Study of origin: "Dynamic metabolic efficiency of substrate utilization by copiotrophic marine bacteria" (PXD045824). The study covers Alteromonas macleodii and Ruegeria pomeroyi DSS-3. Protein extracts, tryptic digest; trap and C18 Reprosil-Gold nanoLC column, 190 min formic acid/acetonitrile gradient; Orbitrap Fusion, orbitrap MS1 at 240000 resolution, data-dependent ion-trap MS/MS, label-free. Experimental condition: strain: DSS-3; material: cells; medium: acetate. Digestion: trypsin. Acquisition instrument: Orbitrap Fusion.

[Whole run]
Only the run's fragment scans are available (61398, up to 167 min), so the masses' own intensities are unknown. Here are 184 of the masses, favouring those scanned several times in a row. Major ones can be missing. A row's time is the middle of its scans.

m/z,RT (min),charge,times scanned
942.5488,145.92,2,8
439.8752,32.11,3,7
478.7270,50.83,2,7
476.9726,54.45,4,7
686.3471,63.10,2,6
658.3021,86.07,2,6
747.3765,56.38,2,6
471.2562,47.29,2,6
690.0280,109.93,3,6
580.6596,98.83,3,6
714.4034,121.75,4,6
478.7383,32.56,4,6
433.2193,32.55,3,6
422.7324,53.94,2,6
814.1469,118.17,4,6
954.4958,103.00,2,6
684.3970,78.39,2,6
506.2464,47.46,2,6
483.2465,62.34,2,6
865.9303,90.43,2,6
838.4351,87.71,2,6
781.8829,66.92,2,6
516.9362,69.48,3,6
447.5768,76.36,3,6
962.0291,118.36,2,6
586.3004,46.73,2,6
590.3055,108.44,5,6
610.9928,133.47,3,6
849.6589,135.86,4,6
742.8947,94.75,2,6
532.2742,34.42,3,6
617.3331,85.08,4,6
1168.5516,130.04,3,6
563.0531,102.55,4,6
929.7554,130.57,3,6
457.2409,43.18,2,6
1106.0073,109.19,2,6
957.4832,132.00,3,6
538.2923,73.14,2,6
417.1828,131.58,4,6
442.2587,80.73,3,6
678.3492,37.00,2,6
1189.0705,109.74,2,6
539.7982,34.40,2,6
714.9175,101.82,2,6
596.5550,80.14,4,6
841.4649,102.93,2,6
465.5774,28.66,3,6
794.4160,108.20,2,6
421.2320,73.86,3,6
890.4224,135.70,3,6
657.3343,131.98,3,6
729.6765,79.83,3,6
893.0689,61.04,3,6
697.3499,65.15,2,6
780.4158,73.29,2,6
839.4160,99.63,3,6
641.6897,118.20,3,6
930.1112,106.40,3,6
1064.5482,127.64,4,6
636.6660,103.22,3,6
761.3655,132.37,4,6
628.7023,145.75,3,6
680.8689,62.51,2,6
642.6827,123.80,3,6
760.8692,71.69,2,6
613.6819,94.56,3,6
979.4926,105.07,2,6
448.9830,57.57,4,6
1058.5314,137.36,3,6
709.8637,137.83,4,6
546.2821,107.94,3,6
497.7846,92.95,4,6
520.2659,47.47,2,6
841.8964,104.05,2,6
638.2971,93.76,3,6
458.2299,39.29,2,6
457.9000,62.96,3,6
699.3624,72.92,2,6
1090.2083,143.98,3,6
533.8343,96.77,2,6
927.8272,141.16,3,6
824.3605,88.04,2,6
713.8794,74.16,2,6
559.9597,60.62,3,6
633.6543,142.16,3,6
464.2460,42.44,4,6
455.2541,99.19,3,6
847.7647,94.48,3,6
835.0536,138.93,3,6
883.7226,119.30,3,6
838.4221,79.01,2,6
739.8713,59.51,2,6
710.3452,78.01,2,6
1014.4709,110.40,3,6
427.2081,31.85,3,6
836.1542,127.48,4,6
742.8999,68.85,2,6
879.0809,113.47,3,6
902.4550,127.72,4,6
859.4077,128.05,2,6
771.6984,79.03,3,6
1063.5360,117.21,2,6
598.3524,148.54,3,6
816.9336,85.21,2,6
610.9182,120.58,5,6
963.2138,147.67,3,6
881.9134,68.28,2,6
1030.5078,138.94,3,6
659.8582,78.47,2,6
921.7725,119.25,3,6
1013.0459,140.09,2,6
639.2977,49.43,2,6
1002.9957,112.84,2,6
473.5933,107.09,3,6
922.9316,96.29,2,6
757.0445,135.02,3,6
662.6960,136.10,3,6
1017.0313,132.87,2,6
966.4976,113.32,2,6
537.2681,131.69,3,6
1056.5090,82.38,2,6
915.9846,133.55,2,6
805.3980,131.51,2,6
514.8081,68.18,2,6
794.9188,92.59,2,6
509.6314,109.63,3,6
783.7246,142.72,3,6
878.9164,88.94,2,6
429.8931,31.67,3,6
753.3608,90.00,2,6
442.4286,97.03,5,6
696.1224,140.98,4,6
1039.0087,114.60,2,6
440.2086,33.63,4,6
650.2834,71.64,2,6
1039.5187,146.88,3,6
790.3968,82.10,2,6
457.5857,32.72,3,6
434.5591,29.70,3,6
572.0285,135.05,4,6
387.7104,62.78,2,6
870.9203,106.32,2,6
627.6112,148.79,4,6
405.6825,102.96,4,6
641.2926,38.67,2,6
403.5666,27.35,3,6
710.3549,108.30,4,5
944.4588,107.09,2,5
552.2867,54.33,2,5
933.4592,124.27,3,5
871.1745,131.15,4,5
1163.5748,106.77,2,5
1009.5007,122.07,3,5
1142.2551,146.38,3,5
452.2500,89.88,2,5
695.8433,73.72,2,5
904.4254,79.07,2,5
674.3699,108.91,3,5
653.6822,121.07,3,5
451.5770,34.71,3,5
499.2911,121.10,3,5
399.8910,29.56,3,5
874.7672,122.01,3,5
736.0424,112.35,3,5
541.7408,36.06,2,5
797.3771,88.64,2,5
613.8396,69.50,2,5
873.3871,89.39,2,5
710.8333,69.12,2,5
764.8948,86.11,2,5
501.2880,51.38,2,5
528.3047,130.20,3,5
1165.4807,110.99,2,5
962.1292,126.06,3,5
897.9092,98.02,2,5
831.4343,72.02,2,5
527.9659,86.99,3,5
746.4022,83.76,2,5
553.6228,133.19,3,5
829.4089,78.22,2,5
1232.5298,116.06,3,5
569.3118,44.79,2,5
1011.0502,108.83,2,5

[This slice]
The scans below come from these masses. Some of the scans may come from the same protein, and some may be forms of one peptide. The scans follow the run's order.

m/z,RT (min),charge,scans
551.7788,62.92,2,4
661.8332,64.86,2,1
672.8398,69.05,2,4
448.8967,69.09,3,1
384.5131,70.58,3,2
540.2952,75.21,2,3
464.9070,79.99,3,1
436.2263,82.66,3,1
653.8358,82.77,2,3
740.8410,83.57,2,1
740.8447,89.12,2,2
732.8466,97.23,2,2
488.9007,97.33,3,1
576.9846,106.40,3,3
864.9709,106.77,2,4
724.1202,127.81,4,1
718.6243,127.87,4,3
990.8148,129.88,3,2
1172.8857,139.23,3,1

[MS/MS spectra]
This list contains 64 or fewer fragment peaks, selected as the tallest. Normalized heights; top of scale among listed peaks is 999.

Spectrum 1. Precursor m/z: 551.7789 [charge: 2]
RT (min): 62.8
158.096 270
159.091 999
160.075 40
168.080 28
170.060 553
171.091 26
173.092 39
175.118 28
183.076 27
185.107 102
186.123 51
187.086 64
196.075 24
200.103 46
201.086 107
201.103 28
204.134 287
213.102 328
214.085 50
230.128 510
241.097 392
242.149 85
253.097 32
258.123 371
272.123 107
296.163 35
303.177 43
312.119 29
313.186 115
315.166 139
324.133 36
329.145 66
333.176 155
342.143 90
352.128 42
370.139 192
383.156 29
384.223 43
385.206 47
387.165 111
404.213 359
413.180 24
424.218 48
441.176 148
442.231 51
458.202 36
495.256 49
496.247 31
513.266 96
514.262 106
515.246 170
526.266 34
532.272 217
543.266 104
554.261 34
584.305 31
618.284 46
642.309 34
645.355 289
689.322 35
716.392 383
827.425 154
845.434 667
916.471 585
Assignment: WAEALQAEGK (confidence 99%)
Source protein: Isobutyryl-CoA dehydrogenase (SPO0693, Q5LVK7)
Marked peaks:
204.134: y2
333.176: y3
404.213: y4
532.272: y5
645.355: y6
716.392: y7
845.434: y8
916.471: y9
258.123: b2
387.165: b3
458.202: b4
186.123: y2-H2O
315.166: y3-H2O
514.262: y5-H2O
515.246: y5-NH3
827.425: y8-H2O
230.128: a2
543.266: prec-NH3^2+
173.092: internal AE-CO
183.076: internal AE-H2O
200.103: internal QA
201.086: internal AE
242.149: internal LQ
272.123: internal AEA
313.186: internal ALQ
329.145: internal QAE
384.223: internal ALQA
385.206: internal AEAL
442.231: internal EALQ
159.091: immonium W

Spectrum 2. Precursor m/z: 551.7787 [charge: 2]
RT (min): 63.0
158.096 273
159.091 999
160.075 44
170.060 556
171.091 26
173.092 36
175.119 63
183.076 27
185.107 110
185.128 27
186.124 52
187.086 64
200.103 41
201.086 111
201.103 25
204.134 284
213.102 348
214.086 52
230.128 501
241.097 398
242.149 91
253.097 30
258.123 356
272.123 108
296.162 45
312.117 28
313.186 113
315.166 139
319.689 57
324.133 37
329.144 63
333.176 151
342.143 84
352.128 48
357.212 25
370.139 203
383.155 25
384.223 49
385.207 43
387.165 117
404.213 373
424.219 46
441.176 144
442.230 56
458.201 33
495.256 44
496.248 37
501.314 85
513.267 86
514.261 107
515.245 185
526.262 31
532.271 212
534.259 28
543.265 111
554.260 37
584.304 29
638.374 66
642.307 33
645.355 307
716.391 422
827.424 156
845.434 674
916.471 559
Same precursor as scan 1 and at about the same time. Shared peaks include scan 1's y2, y3, y4, y5, y6, y7, y8 and y9.
Assignment: WAEALQAEGK (confidence 99%)
Source protein: Isobutyryl-CoA dehydrogenase (SPO0693, Q5LVK7)
Marked peaks:
204.134: y2
333.176: y3
404.213: y4
532.271: y5
645.355: y6
716.391: y7
845.434: y8
916.471: y9
258.123: b2
387.165: b3
458.201: b4
186.124: y2-H2O
315.166: y3-H2O
514.261: y5-H2O
515.245: y5-NH3
827.424: y8-H2O
230.128: a2
543.265: prec-NH3^2+
173.092: internal AE-CO
183.076: internal AE-H2O
185.128: internal AL
200.103: internal QA
201.086: internal AE
242.149: internal LQ
272.123: internal AEA
313.186: internal ALQ
329.144: internal QAE
384.223: internal ALQA
385.207: internal AEAL
442.230: internal EALQ
159.091: immonium W

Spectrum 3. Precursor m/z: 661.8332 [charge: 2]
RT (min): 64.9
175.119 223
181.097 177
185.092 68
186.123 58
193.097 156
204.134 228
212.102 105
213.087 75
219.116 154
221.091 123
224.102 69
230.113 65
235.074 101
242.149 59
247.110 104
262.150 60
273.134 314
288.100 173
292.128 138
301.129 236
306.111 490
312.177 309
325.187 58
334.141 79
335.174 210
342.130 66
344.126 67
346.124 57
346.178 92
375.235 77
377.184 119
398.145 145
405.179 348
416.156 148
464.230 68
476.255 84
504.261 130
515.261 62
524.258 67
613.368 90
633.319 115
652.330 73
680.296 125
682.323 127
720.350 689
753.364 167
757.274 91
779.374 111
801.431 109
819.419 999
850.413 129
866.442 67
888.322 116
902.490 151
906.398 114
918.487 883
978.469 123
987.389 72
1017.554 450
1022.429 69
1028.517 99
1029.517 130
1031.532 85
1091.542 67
Assignment: ASM[+15.9949]VVVSEELSR (confidence 99%)
Source protein: Isobutyryl-CoA dehydrogenase (SPO0693, Q5LVK7)
Marked peaks:
175.119: y1
262.150: y2
375.235: y3
633.319: y5
720.350: y6
819.419: y7
918.487: y8
1017.554: y9
306.111: b3
405.179: b4
288.100: b3-H2O
377.184: a4
219.116: internal M[+15.9949]V-CO
235.074: internal SM[+15.9949]
247.110: internal M[+15.9949]V
334.141: internal SM[+15.9949]V
346.124: internal SEE
346.178: internal M[+15.9949]VV
Probably mixed in: QTIQAVSESAMR (2+), giving b2 230.113, y4 464.230, y6 680.296, y7 779.374, y9 978.469, y10 1091.542

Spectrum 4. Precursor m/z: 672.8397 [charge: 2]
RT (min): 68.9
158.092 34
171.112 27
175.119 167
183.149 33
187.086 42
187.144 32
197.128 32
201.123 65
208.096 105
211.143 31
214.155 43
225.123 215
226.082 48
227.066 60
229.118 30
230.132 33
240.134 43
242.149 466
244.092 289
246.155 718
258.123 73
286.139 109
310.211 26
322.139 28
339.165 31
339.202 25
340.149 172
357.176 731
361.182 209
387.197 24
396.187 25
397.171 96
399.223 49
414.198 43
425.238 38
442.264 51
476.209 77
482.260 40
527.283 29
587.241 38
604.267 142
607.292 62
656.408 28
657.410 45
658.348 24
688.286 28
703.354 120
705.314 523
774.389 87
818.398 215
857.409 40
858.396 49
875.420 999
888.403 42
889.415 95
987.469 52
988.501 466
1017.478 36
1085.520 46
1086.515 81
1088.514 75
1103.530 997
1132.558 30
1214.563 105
Assignment: LQDLGLTQDDAR (confidence 99%)
Source protein: Isobutyryl-CoA dehydrogenase (SPO0693, Q5LVK7)
Marked peaks:
175.119: y1
246.155: y2
361.182: y3
476.209: y4
604.267: y5
705.314: y6
818.398: y7
875.420: y8
988.501: y9
1103.530: y10
242.149: b2
357.176: b3
527.283: b5
158.092: y1-NH3
587.241: y5-NH3
688.286: y6-NH3
857.409: y8-H2O
858.396: y8-NH3
1085.520: y10-H2O
1214.563: y11-NH3
607.292: y11-H2O^2+
225.123: b2-NH3
339.165: b3-H2O
340.149: b3-NH3
214.155: a2
171.112: internal LG
201.123: internal DL-CO
229.118: internal DL
244.092: internal QD
286.139: internal DLG
399.223: internal DLGL
414.198: internal QDLG

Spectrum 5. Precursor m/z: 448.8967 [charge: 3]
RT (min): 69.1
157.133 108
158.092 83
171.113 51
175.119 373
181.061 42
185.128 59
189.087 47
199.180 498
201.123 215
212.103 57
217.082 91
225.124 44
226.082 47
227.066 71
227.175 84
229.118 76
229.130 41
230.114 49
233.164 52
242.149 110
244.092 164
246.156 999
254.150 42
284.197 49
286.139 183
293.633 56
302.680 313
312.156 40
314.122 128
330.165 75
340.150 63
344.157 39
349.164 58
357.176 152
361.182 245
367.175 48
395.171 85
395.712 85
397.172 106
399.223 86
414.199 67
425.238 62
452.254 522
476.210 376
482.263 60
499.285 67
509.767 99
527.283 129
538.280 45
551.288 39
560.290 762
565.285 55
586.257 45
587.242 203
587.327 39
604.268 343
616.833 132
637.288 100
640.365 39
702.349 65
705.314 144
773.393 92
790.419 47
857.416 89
The same neutral mass as scan 4, in a different charge state and at about the same time. The peaks in common include that scan's b3, b5, y1, y2, y3, y4, y5 and y6.
Assignment: LQDLGLTQDDAR (confidence 99%)
Source protein: Isobutyryl-CoA dehydrogenase (SPO0693, Q5LVK7)
Marked peaks:
175.119: y1
246.156: y2
361.182: y3
476.210: y4
604.268: y5
705.314: y6
242.149: b2
357.176: b3
527.283: b5
640.365: b6
158.092: y1-NH3
229.130: y2-NH3
344.157: y3-NH3
586.257: y5-H2O
587.242: y5-NH3
293.633: y5-H2O^2+
857.416: y8-H2O
225.124: b2-NH3
340.150: b3-NH3
452.254: b4-H2O
499.285: a5
171.113: internal LG
201.123: internal DL-CO
212.103: internal TQ-H2O
229.118: internal DL
230.114: internal TQ
244.092: internal QD
284.197: internal LGL
286.139: internal DLG
399.223: internal DLGL
414.199: internal QDLG

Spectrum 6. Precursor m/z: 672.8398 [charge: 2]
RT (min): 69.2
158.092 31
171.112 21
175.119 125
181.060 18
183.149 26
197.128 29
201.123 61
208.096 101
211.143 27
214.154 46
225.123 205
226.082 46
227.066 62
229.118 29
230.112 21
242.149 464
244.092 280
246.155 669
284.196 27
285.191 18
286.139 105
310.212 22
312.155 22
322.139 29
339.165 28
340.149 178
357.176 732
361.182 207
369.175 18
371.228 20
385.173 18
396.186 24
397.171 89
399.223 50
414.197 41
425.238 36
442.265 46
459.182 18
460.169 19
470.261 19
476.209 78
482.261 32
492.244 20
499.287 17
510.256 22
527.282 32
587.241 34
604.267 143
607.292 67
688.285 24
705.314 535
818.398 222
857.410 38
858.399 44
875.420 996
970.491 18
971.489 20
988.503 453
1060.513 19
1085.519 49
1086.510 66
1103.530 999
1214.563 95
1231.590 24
Same precursor as scan 4 and at about the same time. Shared peaks include that scan's y3, y4, y5, y6, y7, y8, y9 and y10.
Assignment: LQDLGLTQDDAR (confidence 99%)
Source protein: Isobutyryl-CoA dehydrogenase (SPO0693, Q5LVK7)
Marked peaks:
175.119: y1
246.155: y2
361.182: y3
476.209: y4
604.267: y5
705.314: y6
818.398: y7
875.420: y8
988.503: y9
1103.530: y10
1231.590: y11
242.149: b2
357.176: b3
470.261: b4
527.282: b5
158.092: y1-NH3
459.182: y4-NH3
587.241: y5-NH3
688.285: y6-NH3
857.410: y8-H2O
858.399: y8-NH3
970.491: y9-H2O
1085.519: y10-H2O
1086.510: y10-NH3
1214.563: y11-NH3
607.292: y11-H2O^2+
225.123: b2-NH3
339.165: b3-H2O
340.149: b3-NH3
510.256: b5-NH3
214.154: a2
442.265: a4
499.287: a5
171.112: internal LG
201.123: internal DL-CO
229.118: internal DL
230.112: internal TQ
244.092: internal QD
284.196: internal LGL
286.139: internal DLG
399.223: internal DLGL
414.197: internal QDLG
460.169: internal TQDD
971.489: y9-H2O M+1

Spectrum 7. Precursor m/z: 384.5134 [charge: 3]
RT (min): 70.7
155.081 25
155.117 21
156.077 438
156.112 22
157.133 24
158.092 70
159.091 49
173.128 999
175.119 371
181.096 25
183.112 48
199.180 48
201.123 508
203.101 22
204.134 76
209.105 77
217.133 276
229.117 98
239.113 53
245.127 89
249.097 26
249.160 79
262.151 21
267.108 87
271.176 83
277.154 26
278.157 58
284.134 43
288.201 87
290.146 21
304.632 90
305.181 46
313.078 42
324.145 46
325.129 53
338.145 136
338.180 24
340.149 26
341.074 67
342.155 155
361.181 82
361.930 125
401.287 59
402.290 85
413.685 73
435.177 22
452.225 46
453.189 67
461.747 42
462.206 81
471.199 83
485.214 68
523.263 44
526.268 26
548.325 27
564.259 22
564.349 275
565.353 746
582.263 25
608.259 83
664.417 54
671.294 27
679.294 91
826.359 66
Assignment: VEPFAHEWH (confidence 99%)
Source protein: Isobutyryl-CoA dehydrogenase (SPO0693, Q5LVK7)
Marked peaks:
156.077: y1
342.155: y2
471.199: y3
608.259: y4
304.632: y4^2+
679.294: y5
340.149: y5^2+
826.359: y6
413.685: y6^2+
462.206: y7^2+
229.117: b2
324.145: y2-H2O
453.189: y3-H2O
526.268: b5-H2O
201.123: a2
338.145: internal AHE
485.214: internal FAHE
582.263: internal PFAHE
159.091: immonium W

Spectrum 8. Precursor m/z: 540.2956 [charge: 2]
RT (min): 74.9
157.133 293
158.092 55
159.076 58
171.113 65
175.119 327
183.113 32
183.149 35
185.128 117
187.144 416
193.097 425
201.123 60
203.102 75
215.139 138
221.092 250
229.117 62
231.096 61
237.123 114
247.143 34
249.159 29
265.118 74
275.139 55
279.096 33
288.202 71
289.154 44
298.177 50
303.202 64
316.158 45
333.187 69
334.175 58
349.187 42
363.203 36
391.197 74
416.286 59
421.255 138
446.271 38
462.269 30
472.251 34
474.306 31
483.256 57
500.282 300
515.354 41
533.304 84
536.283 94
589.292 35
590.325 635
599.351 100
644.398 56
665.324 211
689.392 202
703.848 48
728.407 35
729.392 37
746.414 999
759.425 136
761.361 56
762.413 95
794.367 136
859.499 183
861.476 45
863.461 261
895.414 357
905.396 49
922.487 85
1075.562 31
Assignment: GYIGVGSLGTR (confidence 99%)
Source protein: Isobutyryl-CoA dehydrogenase (SPO0693, Q5LVK7)
Marked peaks:
175.119: y1
333.187: y3
446.271: y4
533.304: y5
590.325: y6
689.392: y7
746.414: y8
859.499: y9
221.092: b2
334.175: b3
391.197: b4
158.092: y1-NH3
316.158: y3-NH3
728.407: y8-H2O
472.251: b5-H2O
729.392: b8-H2O
193.097: a2
363.203: a4
159.076: internal GT
171.113: internal IG
183.113: internal SL-H2O
201.123: internal SL
Probably mixed in: TLTYVPIDR (2+), giving b2 215.139, y4 500.282, y5 599.351, y6 762.413, y7 863.461

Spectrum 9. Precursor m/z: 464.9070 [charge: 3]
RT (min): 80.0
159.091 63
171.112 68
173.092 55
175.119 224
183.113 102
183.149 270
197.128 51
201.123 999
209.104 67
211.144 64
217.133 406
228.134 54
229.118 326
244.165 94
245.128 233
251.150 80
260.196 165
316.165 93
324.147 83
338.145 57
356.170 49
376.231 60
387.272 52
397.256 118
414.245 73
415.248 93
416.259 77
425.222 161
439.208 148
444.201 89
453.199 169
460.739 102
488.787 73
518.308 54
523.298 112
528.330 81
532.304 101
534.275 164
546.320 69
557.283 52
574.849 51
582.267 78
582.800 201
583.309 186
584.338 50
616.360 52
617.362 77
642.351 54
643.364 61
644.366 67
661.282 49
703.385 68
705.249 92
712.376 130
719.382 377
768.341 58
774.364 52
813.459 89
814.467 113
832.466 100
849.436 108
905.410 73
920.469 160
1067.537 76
Against scan 7, the neutral mass is about 241.18 Da heavier. The peaks in common include scan 7's b2. Shifted by that mass, divided by the ion's charge: that scan's y1 to 397.256 (y3 here), y3 to 712.376 (y5 here), y4 to 849.436 (y6 here), y4^2+ to 425.222 (y6^2+ here), y5 to 920.469 (y7 here).
Assignment: VEPFAHEWHLK (confidence 99%)
Source protein: Isobutyryl-CoA dehydrogenase (SPO0693, Q5LVK7)
Marked peaks:
260.196: y2
397.256: y3
712.376: y5
849.436: y6
425.222: y6^2+
920.469: y7
460.739: y7^2+
1067.537: y8
534.275: y8^2+
582.800: y9^2+
229.118: b2
201.123: a2
316.165: internal PFA
338.145: internal AHE
356.170: internal FAH
582.267: internal PFAHE
768.341: internal PFAHEW
159.091: immonium W

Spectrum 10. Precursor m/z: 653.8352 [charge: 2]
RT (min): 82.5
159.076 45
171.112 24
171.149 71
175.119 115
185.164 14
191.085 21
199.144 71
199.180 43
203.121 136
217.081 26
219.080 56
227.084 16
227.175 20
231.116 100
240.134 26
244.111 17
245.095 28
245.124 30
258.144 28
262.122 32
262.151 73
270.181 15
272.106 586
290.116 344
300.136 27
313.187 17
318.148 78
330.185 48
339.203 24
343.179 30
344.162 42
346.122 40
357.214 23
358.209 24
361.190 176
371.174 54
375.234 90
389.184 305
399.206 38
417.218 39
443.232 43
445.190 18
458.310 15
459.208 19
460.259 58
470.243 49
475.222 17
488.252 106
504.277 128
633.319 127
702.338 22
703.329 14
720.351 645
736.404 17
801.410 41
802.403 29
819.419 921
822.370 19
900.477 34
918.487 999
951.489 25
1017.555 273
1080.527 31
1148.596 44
Compared with scan 3, the neutral mass is about 16.00 Da lighter. Recurring here: scan 3's y1, y2, y3, y5, y6, y7, y8 and y9. Shifted by that mass: that scan's b3 to 290.116, b4 to 389.184.
Assignment: ASMVVVSEELSR (confidence 99%)
Source protein: Isobutyryl-CoA dehydrogenase (SPO0693, Q5LVK7)
Marked peaks:
175.119: y1
262.151: y2
375.234: y3
504.277: y4
633.319: y5
720.351: y6
819.419: y7
918.487: y8
1017.555: y9
1148.596: y10
159.076: b2
290.116: b3
389.184: b4
488.252: b5
245.124: y2-NH3
358.209: y3-NH3
702.338: y6-H2O
703.329: y6-NH3
801.410: y7-H2O
900.477: y8-H2O
272.106: b3-H2O
371.174: b4-H2O
470.243: b5-H2O
262.122: a3
361.190: a4
460.259: a5
171.149: internal VV-CO
191.085: internal SM-CO
199.144: internal VV
203.121: internal MV-CO
217.081: internal SE
219.080: internal SM
231.116: internal MV
300.136: internal SMV-H2O
318.148: internal SMV
330.185: internal MVV
346.122: internal SEE
417.218: internal SMVV
445.190: internal VSEE
459.208: internal SEEL

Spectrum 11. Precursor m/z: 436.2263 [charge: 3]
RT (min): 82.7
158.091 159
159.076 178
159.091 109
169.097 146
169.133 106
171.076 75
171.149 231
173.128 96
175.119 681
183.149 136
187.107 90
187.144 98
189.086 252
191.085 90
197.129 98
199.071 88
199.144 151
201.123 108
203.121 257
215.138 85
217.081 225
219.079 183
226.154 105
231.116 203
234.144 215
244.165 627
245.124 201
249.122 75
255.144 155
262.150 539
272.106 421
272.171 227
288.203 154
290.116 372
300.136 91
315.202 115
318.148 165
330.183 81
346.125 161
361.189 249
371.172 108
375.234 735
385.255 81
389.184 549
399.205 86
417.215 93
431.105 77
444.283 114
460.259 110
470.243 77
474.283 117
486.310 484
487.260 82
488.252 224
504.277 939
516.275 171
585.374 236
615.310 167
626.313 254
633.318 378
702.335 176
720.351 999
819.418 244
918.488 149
Same neutral mass as scan 10, in a different charge state and at about the same time. Shared peaks include scan 10's y1, y2, y3, y4, y5, y6, y7 and y8.
Assignment: ASMVVVSEELSR (confidence 99%)
Source protein: Isobutyryl-CoA dehydrogenase (SPO0693, Q5LVK7)
Marked peaks:
175.119: y1
262.150: y2
375.234: y3
504.277: y4
633.318: y5
720.351: y6
819.418: y7
918.488: y8
159.076: b2
290.116: b3
389.184: b4
488.252: b5
158.091: y1-NH3
245.124: y2-NH3
615.310: y5-H2O
702.335: y6-H2O
272.106: b3-H2O
371.172: b4-H2O
470.243: b5-H2O
361.189: a4
460.259: a5
169.097: internal VS-H2O
171.149: internal VV-CO
173.128: internal LS-CO
187.107: internal VS
189.086: internal SE-CO
191.085: internal SM-CO
199.071: internal SE-H2O
199.144: internal VV
201.123: internal LS
203.121: internal MV-CO
217.081: internal SE
219.079: internal SM
231.116: internal MV
300.136: internal SMV-H2O
318.148: internal SMV
330.183: internal MVV
346.125: internal SEE
417.215: internal SMVV

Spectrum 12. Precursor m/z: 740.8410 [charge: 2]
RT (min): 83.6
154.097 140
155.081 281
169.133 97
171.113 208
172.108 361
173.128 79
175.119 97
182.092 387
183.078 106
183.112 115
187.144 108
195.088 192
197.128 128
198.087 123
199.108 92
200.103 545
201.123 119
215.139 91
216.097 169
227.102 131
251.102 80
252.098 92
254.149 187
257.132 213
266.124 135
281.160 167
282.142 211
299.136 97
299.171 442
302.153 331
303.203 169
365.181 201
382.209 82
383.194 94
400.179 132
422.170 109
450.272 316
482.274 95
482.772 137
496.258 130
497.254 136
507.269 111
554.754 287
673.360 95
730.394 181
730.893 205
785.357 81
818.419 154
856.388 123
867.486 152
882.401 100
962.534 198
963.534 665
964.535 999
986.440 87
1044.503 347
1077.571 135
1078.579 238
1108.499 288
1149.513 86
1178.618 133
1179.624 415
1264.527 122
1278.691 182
Assignment: GLMAPEVM[+15.9949]TLC[+57.0215]DK (confidence 90%)
Source protein: Isobutyryl-CoA dehydrogenase (SPO0693, Q5LVK7)
Marked peaks:
422.170: y3
882.401: y7
1108.499: y9
554.754: y9^2+
171.113: b2
302.153: b3
1044.503: y9-CH4SO

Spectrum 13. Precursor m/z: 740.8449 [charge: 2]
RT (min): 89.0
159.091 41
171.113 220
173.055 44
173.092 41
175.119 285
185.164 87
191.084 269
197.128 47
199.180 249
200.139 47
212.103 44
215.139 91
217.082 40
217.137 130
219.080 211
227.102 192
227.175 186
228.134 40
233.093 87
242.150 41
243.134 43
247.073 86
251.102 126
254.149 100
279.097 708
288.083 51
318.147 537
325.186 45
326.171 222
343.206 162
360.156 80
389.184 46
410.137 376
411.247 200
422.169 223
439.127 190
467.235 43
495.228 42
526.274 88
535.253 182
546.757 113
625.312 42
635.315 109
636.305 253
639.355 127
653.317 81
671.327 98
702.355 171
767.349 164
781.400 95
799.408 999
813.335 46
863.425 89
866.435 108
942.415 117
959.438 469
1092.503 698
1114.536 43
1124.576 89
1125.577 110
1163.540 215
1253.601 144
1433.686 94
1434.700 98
Assignment: GLM[+15.9949]APEVMTLC[+57.0215]DK (confidence 99%)
Source protein: Isobutyryl-CoA dehydrogenase (SPO0693, Q5LVK7)
Marked peaks:
422.169: y3
535.253: y4
636.305: y5
1092.503: y9
546.757: y9^2+
1163.540: y10
171.113: b2
318.147: b3
389.184: b4
254.149: b3-CH4SO
325.186: b4-CH4SO
326.171: internal PEV
360.156: internal EVM
Probably mixed in: YDMIC[+57.0215]PPNSAWK (2+), giving b2 279.097, b3 410.137, y6 702.355, y7 799.408, y8 959.438

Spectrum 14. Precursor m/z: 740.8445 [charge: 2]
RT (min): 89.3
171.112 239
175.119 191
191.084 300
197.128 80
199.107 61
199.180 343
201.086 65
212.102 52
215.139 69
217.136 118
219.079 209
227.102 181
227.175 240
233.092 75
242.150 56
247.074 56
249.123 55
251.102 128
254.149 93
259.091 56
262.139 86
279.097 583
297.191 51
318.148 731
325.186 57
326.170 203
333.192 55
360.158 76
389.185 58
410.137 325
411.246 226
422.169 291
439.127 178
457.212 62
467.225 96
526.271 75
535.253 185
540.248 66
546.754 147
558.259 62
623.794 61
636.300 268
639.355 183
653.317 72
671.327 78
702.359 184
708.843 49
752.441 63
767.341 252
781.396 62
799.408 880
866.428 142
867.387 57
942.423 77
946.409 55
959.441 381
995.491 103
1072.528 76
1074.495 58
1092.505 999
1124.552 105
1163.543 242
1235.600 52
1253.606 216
Same precursor as scan 13 and at about the same time. Recurring here: that scan's b3, b4, y3, y4, y5, y9, y9^2+ and y10.
Assignment: GLM[+15.9949]APEVMTLC[+57.0215]DK (confidence 99%)
Source protein: Isobutyryl-CoA dehydrogenase (SPO0693, Q5LVK7)
Marked peaks:
262.139: y2
422.169: y3
535.253: y4
636.300: y5
767.341: y6
1092.505: y9
546.754: y9^2+
1163.543: y10
171.112: b2
318.148: b3
389.185: b4
1074.495: y9-H2O
254.149: b3-CH4SO
325.186: b4-CH4SO
708.843: prec-CH4SO^2+
326.170: internal PEV
360.158: internal EVM
457.212: internal PEVM
558.259: internal PEVMT
Probably mixed in: YDMIC[+57.0215]PPNSAWK (2+), giving b2 279.097, y2 333.192, b3 410.137, y6 702.359, y7 799.408, y8 959.441, y9 1072.528

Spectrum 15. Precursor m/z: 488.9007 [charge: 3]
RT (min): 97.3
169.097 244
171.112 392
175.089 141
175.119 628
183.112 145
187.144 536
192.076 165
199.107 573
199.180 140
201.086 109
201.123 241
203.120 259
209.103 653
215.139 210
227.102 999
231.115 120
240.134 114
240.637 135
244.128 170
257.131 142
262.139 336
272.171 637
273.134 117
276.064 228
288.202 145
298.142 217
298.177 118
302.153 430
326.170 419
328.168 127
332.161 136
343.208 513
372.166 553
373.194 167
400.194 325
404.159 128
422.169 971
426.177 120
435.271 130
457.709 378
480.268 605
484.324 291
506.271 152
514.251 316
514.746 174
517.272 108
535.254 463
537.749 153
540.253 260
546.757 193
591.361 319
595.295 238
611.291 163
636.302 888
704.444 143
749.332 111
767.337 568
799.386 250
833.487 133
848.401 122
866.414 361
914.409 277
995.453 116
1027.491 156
Compared with scan 12, this peptide measures about 15.99 Da lighter. Recurring here: scan 12's b2, b3 and y3. Shifted by that mass, divided by the ion's charge: scan 12's y7 to 866.414, y9^2+ to 546.757.
Assignment: GLMAPEVMTLC[+57.0215]DK (confidence 99%)
Source protein: Isobutyryl-CoA dehydrogenase (SPO0693, Q5LVK7)
Marked peaks:
262.139: y2
422.169: y3
535.254: y4
636.302: y5
767.337: y6
866.414: y7
995.453: y8
546.757: y9^2+
171.112: b2
302.153: b3
373.194: b4
244.128: y2-H2O
404.159: y3-H2O
749.332: y6-H2O
848.401: y7-H2O
537.749: y9-H2O^2+
326.170: internal PEV
332.161: internal VMT
Probably mixed in: AHYPAATTLLDGFDHAPR (4+), giving y1 175.119, b2 209.103, y2 272.171, y3 343.208, b3 372.166, y4 480.268, b5 540.253, y5 595.295, b6 611.291, y7 799.386, y8 914.409, y9 1027.491

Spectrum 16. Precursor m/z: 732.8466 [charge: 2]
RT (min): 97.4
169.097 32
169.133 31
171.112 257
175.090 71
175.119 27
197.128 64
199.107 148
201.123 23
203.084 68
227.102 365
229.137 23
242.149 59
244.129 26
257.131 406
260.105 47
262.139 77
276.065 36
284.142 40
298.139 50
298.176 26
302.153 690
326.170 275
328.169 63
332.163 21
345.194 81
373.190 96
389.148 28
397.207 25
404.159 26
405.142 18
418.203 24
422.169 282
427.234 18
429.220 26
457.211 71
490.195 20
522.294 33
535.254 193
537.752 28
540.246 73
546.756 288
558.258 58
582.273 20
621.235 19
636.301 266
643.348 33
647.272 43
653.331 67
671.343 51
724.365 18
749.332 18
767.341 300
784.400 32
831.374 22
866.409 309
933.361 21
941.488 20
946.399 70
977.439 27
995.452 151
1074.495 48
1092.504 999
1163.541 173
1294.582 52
The same neutral mass as scan 15, in a different charge state and at about the same time. Recurring here: that scan's y2, y3, y4, y5, y6, y7, y8 and y9^2+.
Assignment: GLMAPEVMTLC[+57.0215]DK (confidence 99%)
Source protein: Isobutyryl-CoA dehydrogenase (SPO0693, Q5LVK7)
Marked peaks:
262.139: y2
422.169: y3
535.254: y4
636.301: y5
767.341: y6
866.409: y7
995.452: y8
1092.504: y9
546.756: y9^2+
1163.541: y10
582.273: y10^2+
1294.582: y11
171.112: b2
302.153: b3
373.190: b4
244.129: y2-H2O
404.159: y3-H2O
405.142: y3-NH3
749.332: y6-H2O
977.439: y8-H2O
1074.495: y9-H2O
537.752: y9-H2O^2+
284.142: b3-H2O
345.194: a4
169.097: internal AP
175.090: internal MA-CO
199.107: internal PE-CO
203.084: internal MA
227.102: internal PE
276.065: internal C[+57.0215]D
298.139: internal APE
326.170: internal PEV
332.163: internal VMT
389.148: internal LC[+57.0215]D
397.207: internal APEV
457.211: internal PEVM
490.195: internal TLC[+57.0215]D
558.258: internal PEVMT
671.343: internal PEVMTL

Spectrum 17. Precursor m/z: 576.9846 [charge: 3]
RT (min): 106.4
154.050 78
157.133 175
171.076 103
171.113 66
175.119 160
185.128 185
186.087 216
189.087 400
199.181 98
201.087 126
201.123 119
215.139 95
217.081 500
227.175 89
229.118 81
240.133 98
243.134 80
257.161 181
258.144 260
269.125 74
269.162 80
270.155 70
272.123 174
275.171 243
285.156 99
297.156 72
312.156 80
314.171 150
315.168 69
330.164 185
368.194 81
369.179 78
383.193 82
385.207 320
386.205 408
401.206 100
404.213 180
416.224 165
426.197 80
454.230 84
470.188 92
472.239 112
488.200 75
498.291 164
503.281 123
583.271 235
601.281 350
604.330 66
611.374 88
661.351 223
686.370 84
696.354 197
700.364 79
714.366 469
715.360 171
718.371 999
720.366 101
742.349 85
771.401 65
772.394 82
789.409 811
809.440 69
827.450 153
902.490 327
Assignment: SEIAAELIIAGGTVEQK (confidence 99%)
Source protein: Isobutyryl-CoA dehydrogenase (SPO0693, Q5LVK7)
Marked peaks:
275.171: y2
404.213: y3
503.281: y4
604.330: y5
661.351: y6
718.371: y7
789.409: y8
902.490: y9
217.081: b2
330.164: b3
401.206: b4
472.239: b5
601.281: b6
714.366: b7
827.450: b8
257.161: y2-H2O
258.144: y2-NH3
386.205: y3-H2O
700.364: y7-H2O
771.401: y8-H2O
312.156: b3-H2O
383.193: b4-H2O
454.230: b5-H2O
583.271: b6-H2O
696.354: b7-H2O
809.440: b8-H2O
189.087: a2
686.370: a7
157.133: internal IA-CO
185.128: internal IA
186.087: internal AGG
199.181: internal LI-CO
201.087: internal AE
201.123: internal TV
215.139: internal EI-CO
227.175: internal LI
229.118: internal VE
243.134: internal EI
272.123: internal AAE
314.171: internal EIA
315.168: internal GGTV
385.207: internal EIAA

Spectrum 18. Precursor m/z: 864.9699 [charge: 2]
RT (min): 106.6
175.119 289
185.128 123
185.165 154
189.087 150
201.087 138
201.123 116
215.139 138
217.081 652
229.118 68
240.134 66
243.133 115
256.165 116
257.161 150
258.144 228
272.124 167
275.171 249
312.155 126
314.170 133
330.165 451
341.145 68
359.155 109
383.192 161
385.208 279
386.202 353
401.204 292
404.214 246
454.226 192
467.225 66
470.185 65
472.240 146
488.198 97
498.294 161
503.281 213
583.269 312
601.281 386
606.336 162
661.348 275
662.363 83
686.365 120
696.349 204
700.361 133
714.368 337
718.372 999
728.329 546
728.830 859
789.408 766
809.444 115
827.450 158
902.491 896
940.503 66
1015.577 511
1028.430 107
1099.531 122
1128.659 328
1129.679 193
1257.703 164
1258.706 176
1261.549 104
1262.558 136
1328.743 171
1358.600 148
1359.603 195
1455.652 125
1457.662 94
Same neutral mass as scan 17, at another charge and at about the same time. The peaks in common include scan 17's b8, y2, y3, y4, y6, y7, y8 and y9.
Assignment: SEIAAELIIAGGTVEQK (confidence 99%)
Source protein: Isobutyryl-CoA dehydrogenase (SPO0693, Q5LVK7)
Marked peaks:
275.171: y2
404.214: y3
503.281: y4
661.348: y6
718.372: y7
789.408: y8
902.491: y9
1015.577: y10
1128.659: y11
1257.703: y12
1328.743: y13
217.081: b2
330.165: b3
401.204: b4
472.240: b5
601.281: b6
714.368: b7
827.450: b8
257.161: y2-H2O
258.144: y2-NH3
386.202: y3-H2O
700.361: y7-H2O
312.155: b3-H2O
383.192: b4-H2O
454.226: b5-H2O
583.269: b6-H2O
696.349: b7-H2O
809.444: b8-H2O
189.087: a2
185.128: internal IA
201.087: internal AE
201.123: internal TV
215.139: internal EI-CO
229.118: internal VE
243.133: internal EI
256.165: internal IAA
272.124: internal AAE
314.170: internal EIA
385.208: internal EIAA
1258.706: y12 M+1

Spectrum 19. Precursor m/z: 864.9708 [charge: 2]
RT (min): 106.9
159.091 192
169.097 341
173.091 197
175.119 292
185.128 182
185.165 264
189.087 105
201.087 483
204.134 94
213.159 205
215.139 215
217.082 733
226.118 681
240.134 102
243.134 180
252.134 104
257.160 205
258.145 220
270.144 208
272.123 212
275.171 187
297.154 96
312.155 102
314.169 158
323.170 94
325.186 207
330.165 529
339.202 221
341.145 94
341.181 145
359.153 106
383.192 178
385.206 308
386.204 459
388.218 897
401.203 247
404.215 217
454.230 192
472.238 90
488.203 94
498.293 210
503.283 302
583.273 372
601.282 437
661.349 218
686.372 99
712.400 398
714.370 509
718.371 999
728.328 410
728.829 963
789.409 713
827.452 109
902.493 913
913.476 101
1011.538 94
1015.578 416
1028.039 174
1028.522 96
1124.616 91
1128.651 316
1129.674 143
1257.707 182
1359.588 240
Same precursor as scan 18 and at about the same time. Shared peaks include that scan's y4, y6, y7, y8, y9, y10, y11 and y12.
Assignment: SEIAAELIIAGGTVEQK (confidence 99%)
Source protein: Isobutyryl-CoA dehydrogenase (SPO0693, Q5LVK7)
Marked peaks:
275.171: y2
404.215: y3
503.283: y4
661.349: y6
718.371: y7
789.409: y8
902.493: y9
1015.578: y10
1128.651: y11
1257.707: y12
217.082: b2
330.165: b3
401.203: b4
472.238: b5
601.282: b6
714.370: b7
827.452: b8
257.160: y2-H2O
258.145: y2-NH3
386.204: y3-H2O
312.155: b3-H2O
383.192: b4-H2O
454.230: b5-H2O
583.273: b6-H2O
189.087: a2
686.372: a7
173.091: internal AE-CO
185.128: internal IA
201.087: internal AE
215.139: internal EI-CO
243.134: internal EI
272.123: internal AAE
314.169: internal EIA
385.206: internal EIAA

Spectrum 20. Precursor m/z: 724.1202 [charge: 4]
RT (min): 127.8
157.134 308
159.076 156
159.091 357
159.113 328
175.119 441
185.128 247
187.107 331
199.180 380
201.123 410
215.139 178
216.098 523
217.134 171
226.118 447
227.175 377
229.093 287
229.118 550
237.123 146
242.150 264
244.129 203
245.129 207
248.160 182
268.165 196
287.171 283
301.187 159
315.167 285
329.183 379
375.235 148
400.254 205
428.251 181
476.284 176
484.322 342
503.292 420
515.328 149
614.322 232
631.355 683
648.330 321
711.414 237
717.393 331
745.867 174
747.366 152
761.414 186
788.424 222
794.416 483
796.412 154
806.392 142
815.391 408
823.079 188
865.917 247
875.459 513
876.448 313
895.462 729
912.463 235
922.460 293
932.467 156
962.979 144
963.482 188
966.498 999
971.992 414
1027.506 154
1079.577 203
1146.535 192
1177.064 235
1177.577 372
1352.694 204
Assignment: not identified

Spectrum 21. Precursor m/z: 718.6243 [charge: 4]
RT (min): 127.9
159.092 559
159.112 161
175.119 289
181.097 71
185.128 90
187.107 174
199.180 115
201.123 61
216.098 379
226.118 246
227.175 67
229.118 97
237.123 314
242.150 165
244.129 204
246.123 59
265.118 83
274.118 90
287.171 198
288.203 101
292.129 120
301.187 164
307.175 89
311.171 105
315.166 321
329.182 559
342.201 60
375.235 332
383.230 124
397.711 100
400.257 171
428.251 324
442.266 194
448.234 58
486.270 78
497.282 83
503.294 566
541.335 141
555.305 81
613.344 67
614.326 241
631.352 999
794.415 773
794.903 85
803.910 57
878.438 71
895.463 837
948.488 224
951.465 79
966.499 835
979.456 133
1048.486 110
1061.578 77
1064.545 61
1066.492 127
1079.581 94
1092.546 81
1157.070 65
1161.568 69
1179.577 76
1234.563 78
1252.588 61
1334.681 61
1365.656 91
Assignment: VSGALIDANQTAAHGLSWLATYQQSLR (confidence 50%); alternatively VSGALLDANQTAAHGLSWLATYQQSLR (confidence 50%)
Source protein: Isobutyryl-CoA dehydrogenase (SPO0693, Q5LVK7)
Marked peaks for the first candidate:
175.119: y1
288.203: y2
375.235: y3
503.294: y4
631.352: y5
794.415: y6
397.711: y6^2+
895.463: y7
448.234: y7^2+
966.499: y8
1079.581: y9
187.107: b2
244.129: b3
315.166: b4
428.251: b5
541.335: b6
803.910: b17^2+
486.270: y4-NH3
613.344: y5-H2O
614.326: y5-NH3
307.175: y5-H2O^2+
878.438: y7-NH3
948.488: y8-H2O
1061.578: y9-H2O
1334.681: y11-H2O
1157.070: y21-H2O^2+
226.118: b3-H2O
794.903: b17-H2O^2+
159.112: a2
287.171: a4
400.257: a5
185.128: internal AL
199.180: internal LI-CO
201.123: internal LS
216.098: internal QS
227.175: internal LI
229.118: internal ID
237.123: internal TY-CO
242.150: internal GAL
246.123: internal SW-CO
265.118: internal TY
274.118: internal SW
292.129: internal YQ
311.171: internal QSL-H2O
329.182: internal QSL
342.201: internal LID
159.092: immonium W

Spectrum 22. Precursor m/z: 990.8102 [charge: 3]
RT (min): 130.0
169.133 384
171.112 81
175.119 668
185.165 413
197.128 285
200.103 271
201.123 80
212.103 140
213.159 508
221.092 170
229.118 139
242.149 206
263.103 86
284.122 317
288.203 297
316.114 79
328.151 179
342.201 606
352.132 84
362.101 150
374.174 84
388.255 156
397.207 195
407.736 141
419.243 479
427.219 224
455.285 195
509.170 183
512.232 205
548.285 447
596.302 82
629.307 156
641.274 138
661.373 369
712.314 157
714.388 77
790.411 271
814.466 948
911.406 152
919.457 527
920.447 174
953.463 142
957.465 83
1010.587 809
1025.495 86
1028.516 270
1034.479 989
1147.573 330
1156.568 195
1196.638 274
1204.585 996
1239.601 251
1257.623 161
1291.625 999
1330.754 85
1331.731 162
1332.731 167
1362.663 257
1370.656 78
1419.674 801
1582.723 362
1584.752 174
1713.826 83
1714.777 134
Assignment: LVELMQDQAGATMYGASGLDEELEMIR (confidence 90%)
Source protein: Isobutyryl-CoA dehydrogenase (SPO0693, Q5LVK7)
Marked peaks:
175.119: y1
288.203: y2
419.243: y3
548.285: y4
661.373: y5
790.411: y6
919.457: y7
1034.479: y8
1147.573: y9
1204.585: y10
1291.625: y11
1362.663: y12
1419.674: y13
1582.723: y14
213.159: b2
342.201: b3
455.285: b4
714.388: b6
957.465: b8
1028.516: b9
1156.568: b11
1257.623: b12
1239.601: b12-H2O
1370.656: b13-H2O
185.165: a2
171.112: internal GL
200.103: internal QA
201.123: internal VE-CO
221.092: internal YG
229.118: internal VE
352.132: internal MYG
374.174: internal ELM

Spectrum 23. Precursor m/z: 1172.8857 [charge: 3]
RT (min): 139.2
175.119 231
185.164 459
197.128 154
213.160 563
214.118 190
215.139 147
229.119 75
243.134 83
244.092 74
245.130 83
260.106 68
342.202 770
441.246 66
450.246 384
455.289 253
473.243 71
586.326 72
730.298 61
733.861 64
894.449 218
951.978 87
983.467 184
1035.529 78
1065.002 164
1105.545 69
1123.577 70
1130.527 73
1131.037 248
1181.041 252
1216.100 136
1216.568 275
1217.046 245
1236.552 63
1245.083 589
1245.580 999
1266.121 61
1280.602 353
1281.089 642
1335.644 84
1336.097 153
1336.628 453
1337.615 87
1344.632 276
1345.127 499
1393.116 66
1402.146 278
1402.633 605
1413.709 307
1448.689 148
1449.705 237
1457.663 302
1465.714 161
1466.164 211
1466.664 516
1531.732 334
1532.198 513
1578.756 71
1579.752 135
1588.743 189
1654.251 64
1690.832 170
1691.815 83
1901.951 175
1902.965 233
Against scan 22, this peptide measures about 546.23 Da heavier. Recurring here: that scan's b2, b3, b4 and y1. Moved by the same mass: that scan's y7 to 1465.714 (y11 here).
Assignment: LVELMQDQAGATMYGASGLDEELEMIRDQFR (confidence 99%)
Source protein: Isobutyryl-CoA dehydrogenase (SPO0693, Q5LVK7)
Marked peaks:
175.119: y1
450.246: y3
1465.714: y11
983.467: y17^2+
1065.002: y18^2+
1130.527: y19^2+
1181.041: y20^2+
1216.568: y21^2+
1245.083: y22^2+
1280.602: y23^2+
1344.632: y24^2+
1402.146: y25^2+
1466.164: y26^2+
213.160: b2
342.202: b3
455.289: b4
586.326: b5
1448.689: y11-NH3
1236.552: y22-NH3^2+
1336.097: y24-NH3^2+
1393.116: y25-H2O^2+
1457.663: y26-NH3^2+
185.164: a2
215.139: internal EL-CO
229.119: internal VE
243.134: internal EL
244.092: internal QD
245.130: internal LM
260.106: internal MQ
473.243: internal VELM
1245.580: y22^2+ M+1
1345.127: y24^2+ M+1
1466.664: y26^2+ M+1

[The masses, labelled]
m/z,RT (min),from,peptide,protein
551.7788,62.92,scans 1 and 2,WAEALQAEGK,Isobutyryl-CoA dehydrogenase (Q5LVK7)
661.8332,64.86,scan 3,ASM[+15.9949]VVVSEELSR,Isobutyryl-CoA dehydrogenase (Q5LVK7)
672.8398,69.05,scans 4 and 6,LQDLGLTQDDAR,Isobutyryl-CoA dehydrogenase (Q5LVK7)
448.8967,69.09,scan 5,LQDLGLTQDDAR,Isobutyryl-CoA dehydrogenase (Q5LVK7)
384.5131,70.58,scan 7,VEPFAHEWH,Isobutyryl-CoA dehydrogenase (Q5LVK7)
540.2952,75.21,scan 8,GYIGVGSLGTR,Isobutyryl-CoA dehydrogenase (Q5LVK7)
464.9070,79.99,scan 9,VEPFAHEWHLK,Isobutyryl-CoA dehydrogenase (Q5LVK7)
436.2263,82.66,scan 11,ASMVVVSEELSR,Isobutyryl-CoA dehydrogenase (Q5LVK7)
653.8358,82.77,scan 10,ASMVVVSEELSR,Isobutyryl-CoA dehydrogenase (Q5LVK7)
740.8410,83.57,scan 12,GLMAPEVM[+15.9949]TLC[+57.0215]DK,Isobutyryl-CoA dehydrogenase (Q5LVK7)
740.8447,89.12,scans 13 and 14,GLM[+15.9949]APEVMTLC[+57.0215]DK,Isobutyryl-CoA dehydrogenase (Q5LVK7)
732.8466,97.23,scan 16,GLMAPEVMTLC[+57.0215]DK,Isobutyryl-CoA dehydrogenase (Q5LVK7)
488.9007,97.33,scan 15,GLMAPEVMTLC[+57.0215]DK,Isobutyryl-CoA dehydrogenase (Q5LVK7)
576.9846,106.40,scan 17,SEIAAELIIAGGTVEQK,Isobutyryl-CoA dehydrogenase (Q5LVK7)
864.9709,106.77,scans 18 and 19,SEIAAELIIAGGTVEQK,Isobutyryl-CoA dehydrogenase (Q5LVK7)
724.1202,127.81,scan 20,unknown,-
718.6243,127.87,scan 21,VSGALIDANQTAAHGLSWLATYQQSLR (I or L uncertain),Isobutyryl-CoA dehydrogenase (Q5LVK7)
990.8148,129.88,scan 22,LVELMQDQAGATMYGASGLDEELEMIR,Isobutyryl-CoA dehydrogenase (Q5LVK7)
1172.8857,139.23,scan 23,LVELMQDQAGATMYGASGLDEELEMIRDQFR,Isobutyryl-CoA dehydrogenase (Q5LVK7)

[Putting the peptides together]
- Scans 1, 2, 3, 4, 5, 6, 7, 8, 9, 10, 11, 12, 13, 14, 15, 16, 17, 18, 19, 21, 22 and 23: 11 peptides of Isobutyryl-CoA dehydrogenase (SPO0693, Q5LVK7). These scans cover residues 53-79, 84-93, 127-151, 161-191, 198-208 and 242-281 of its 564 residues.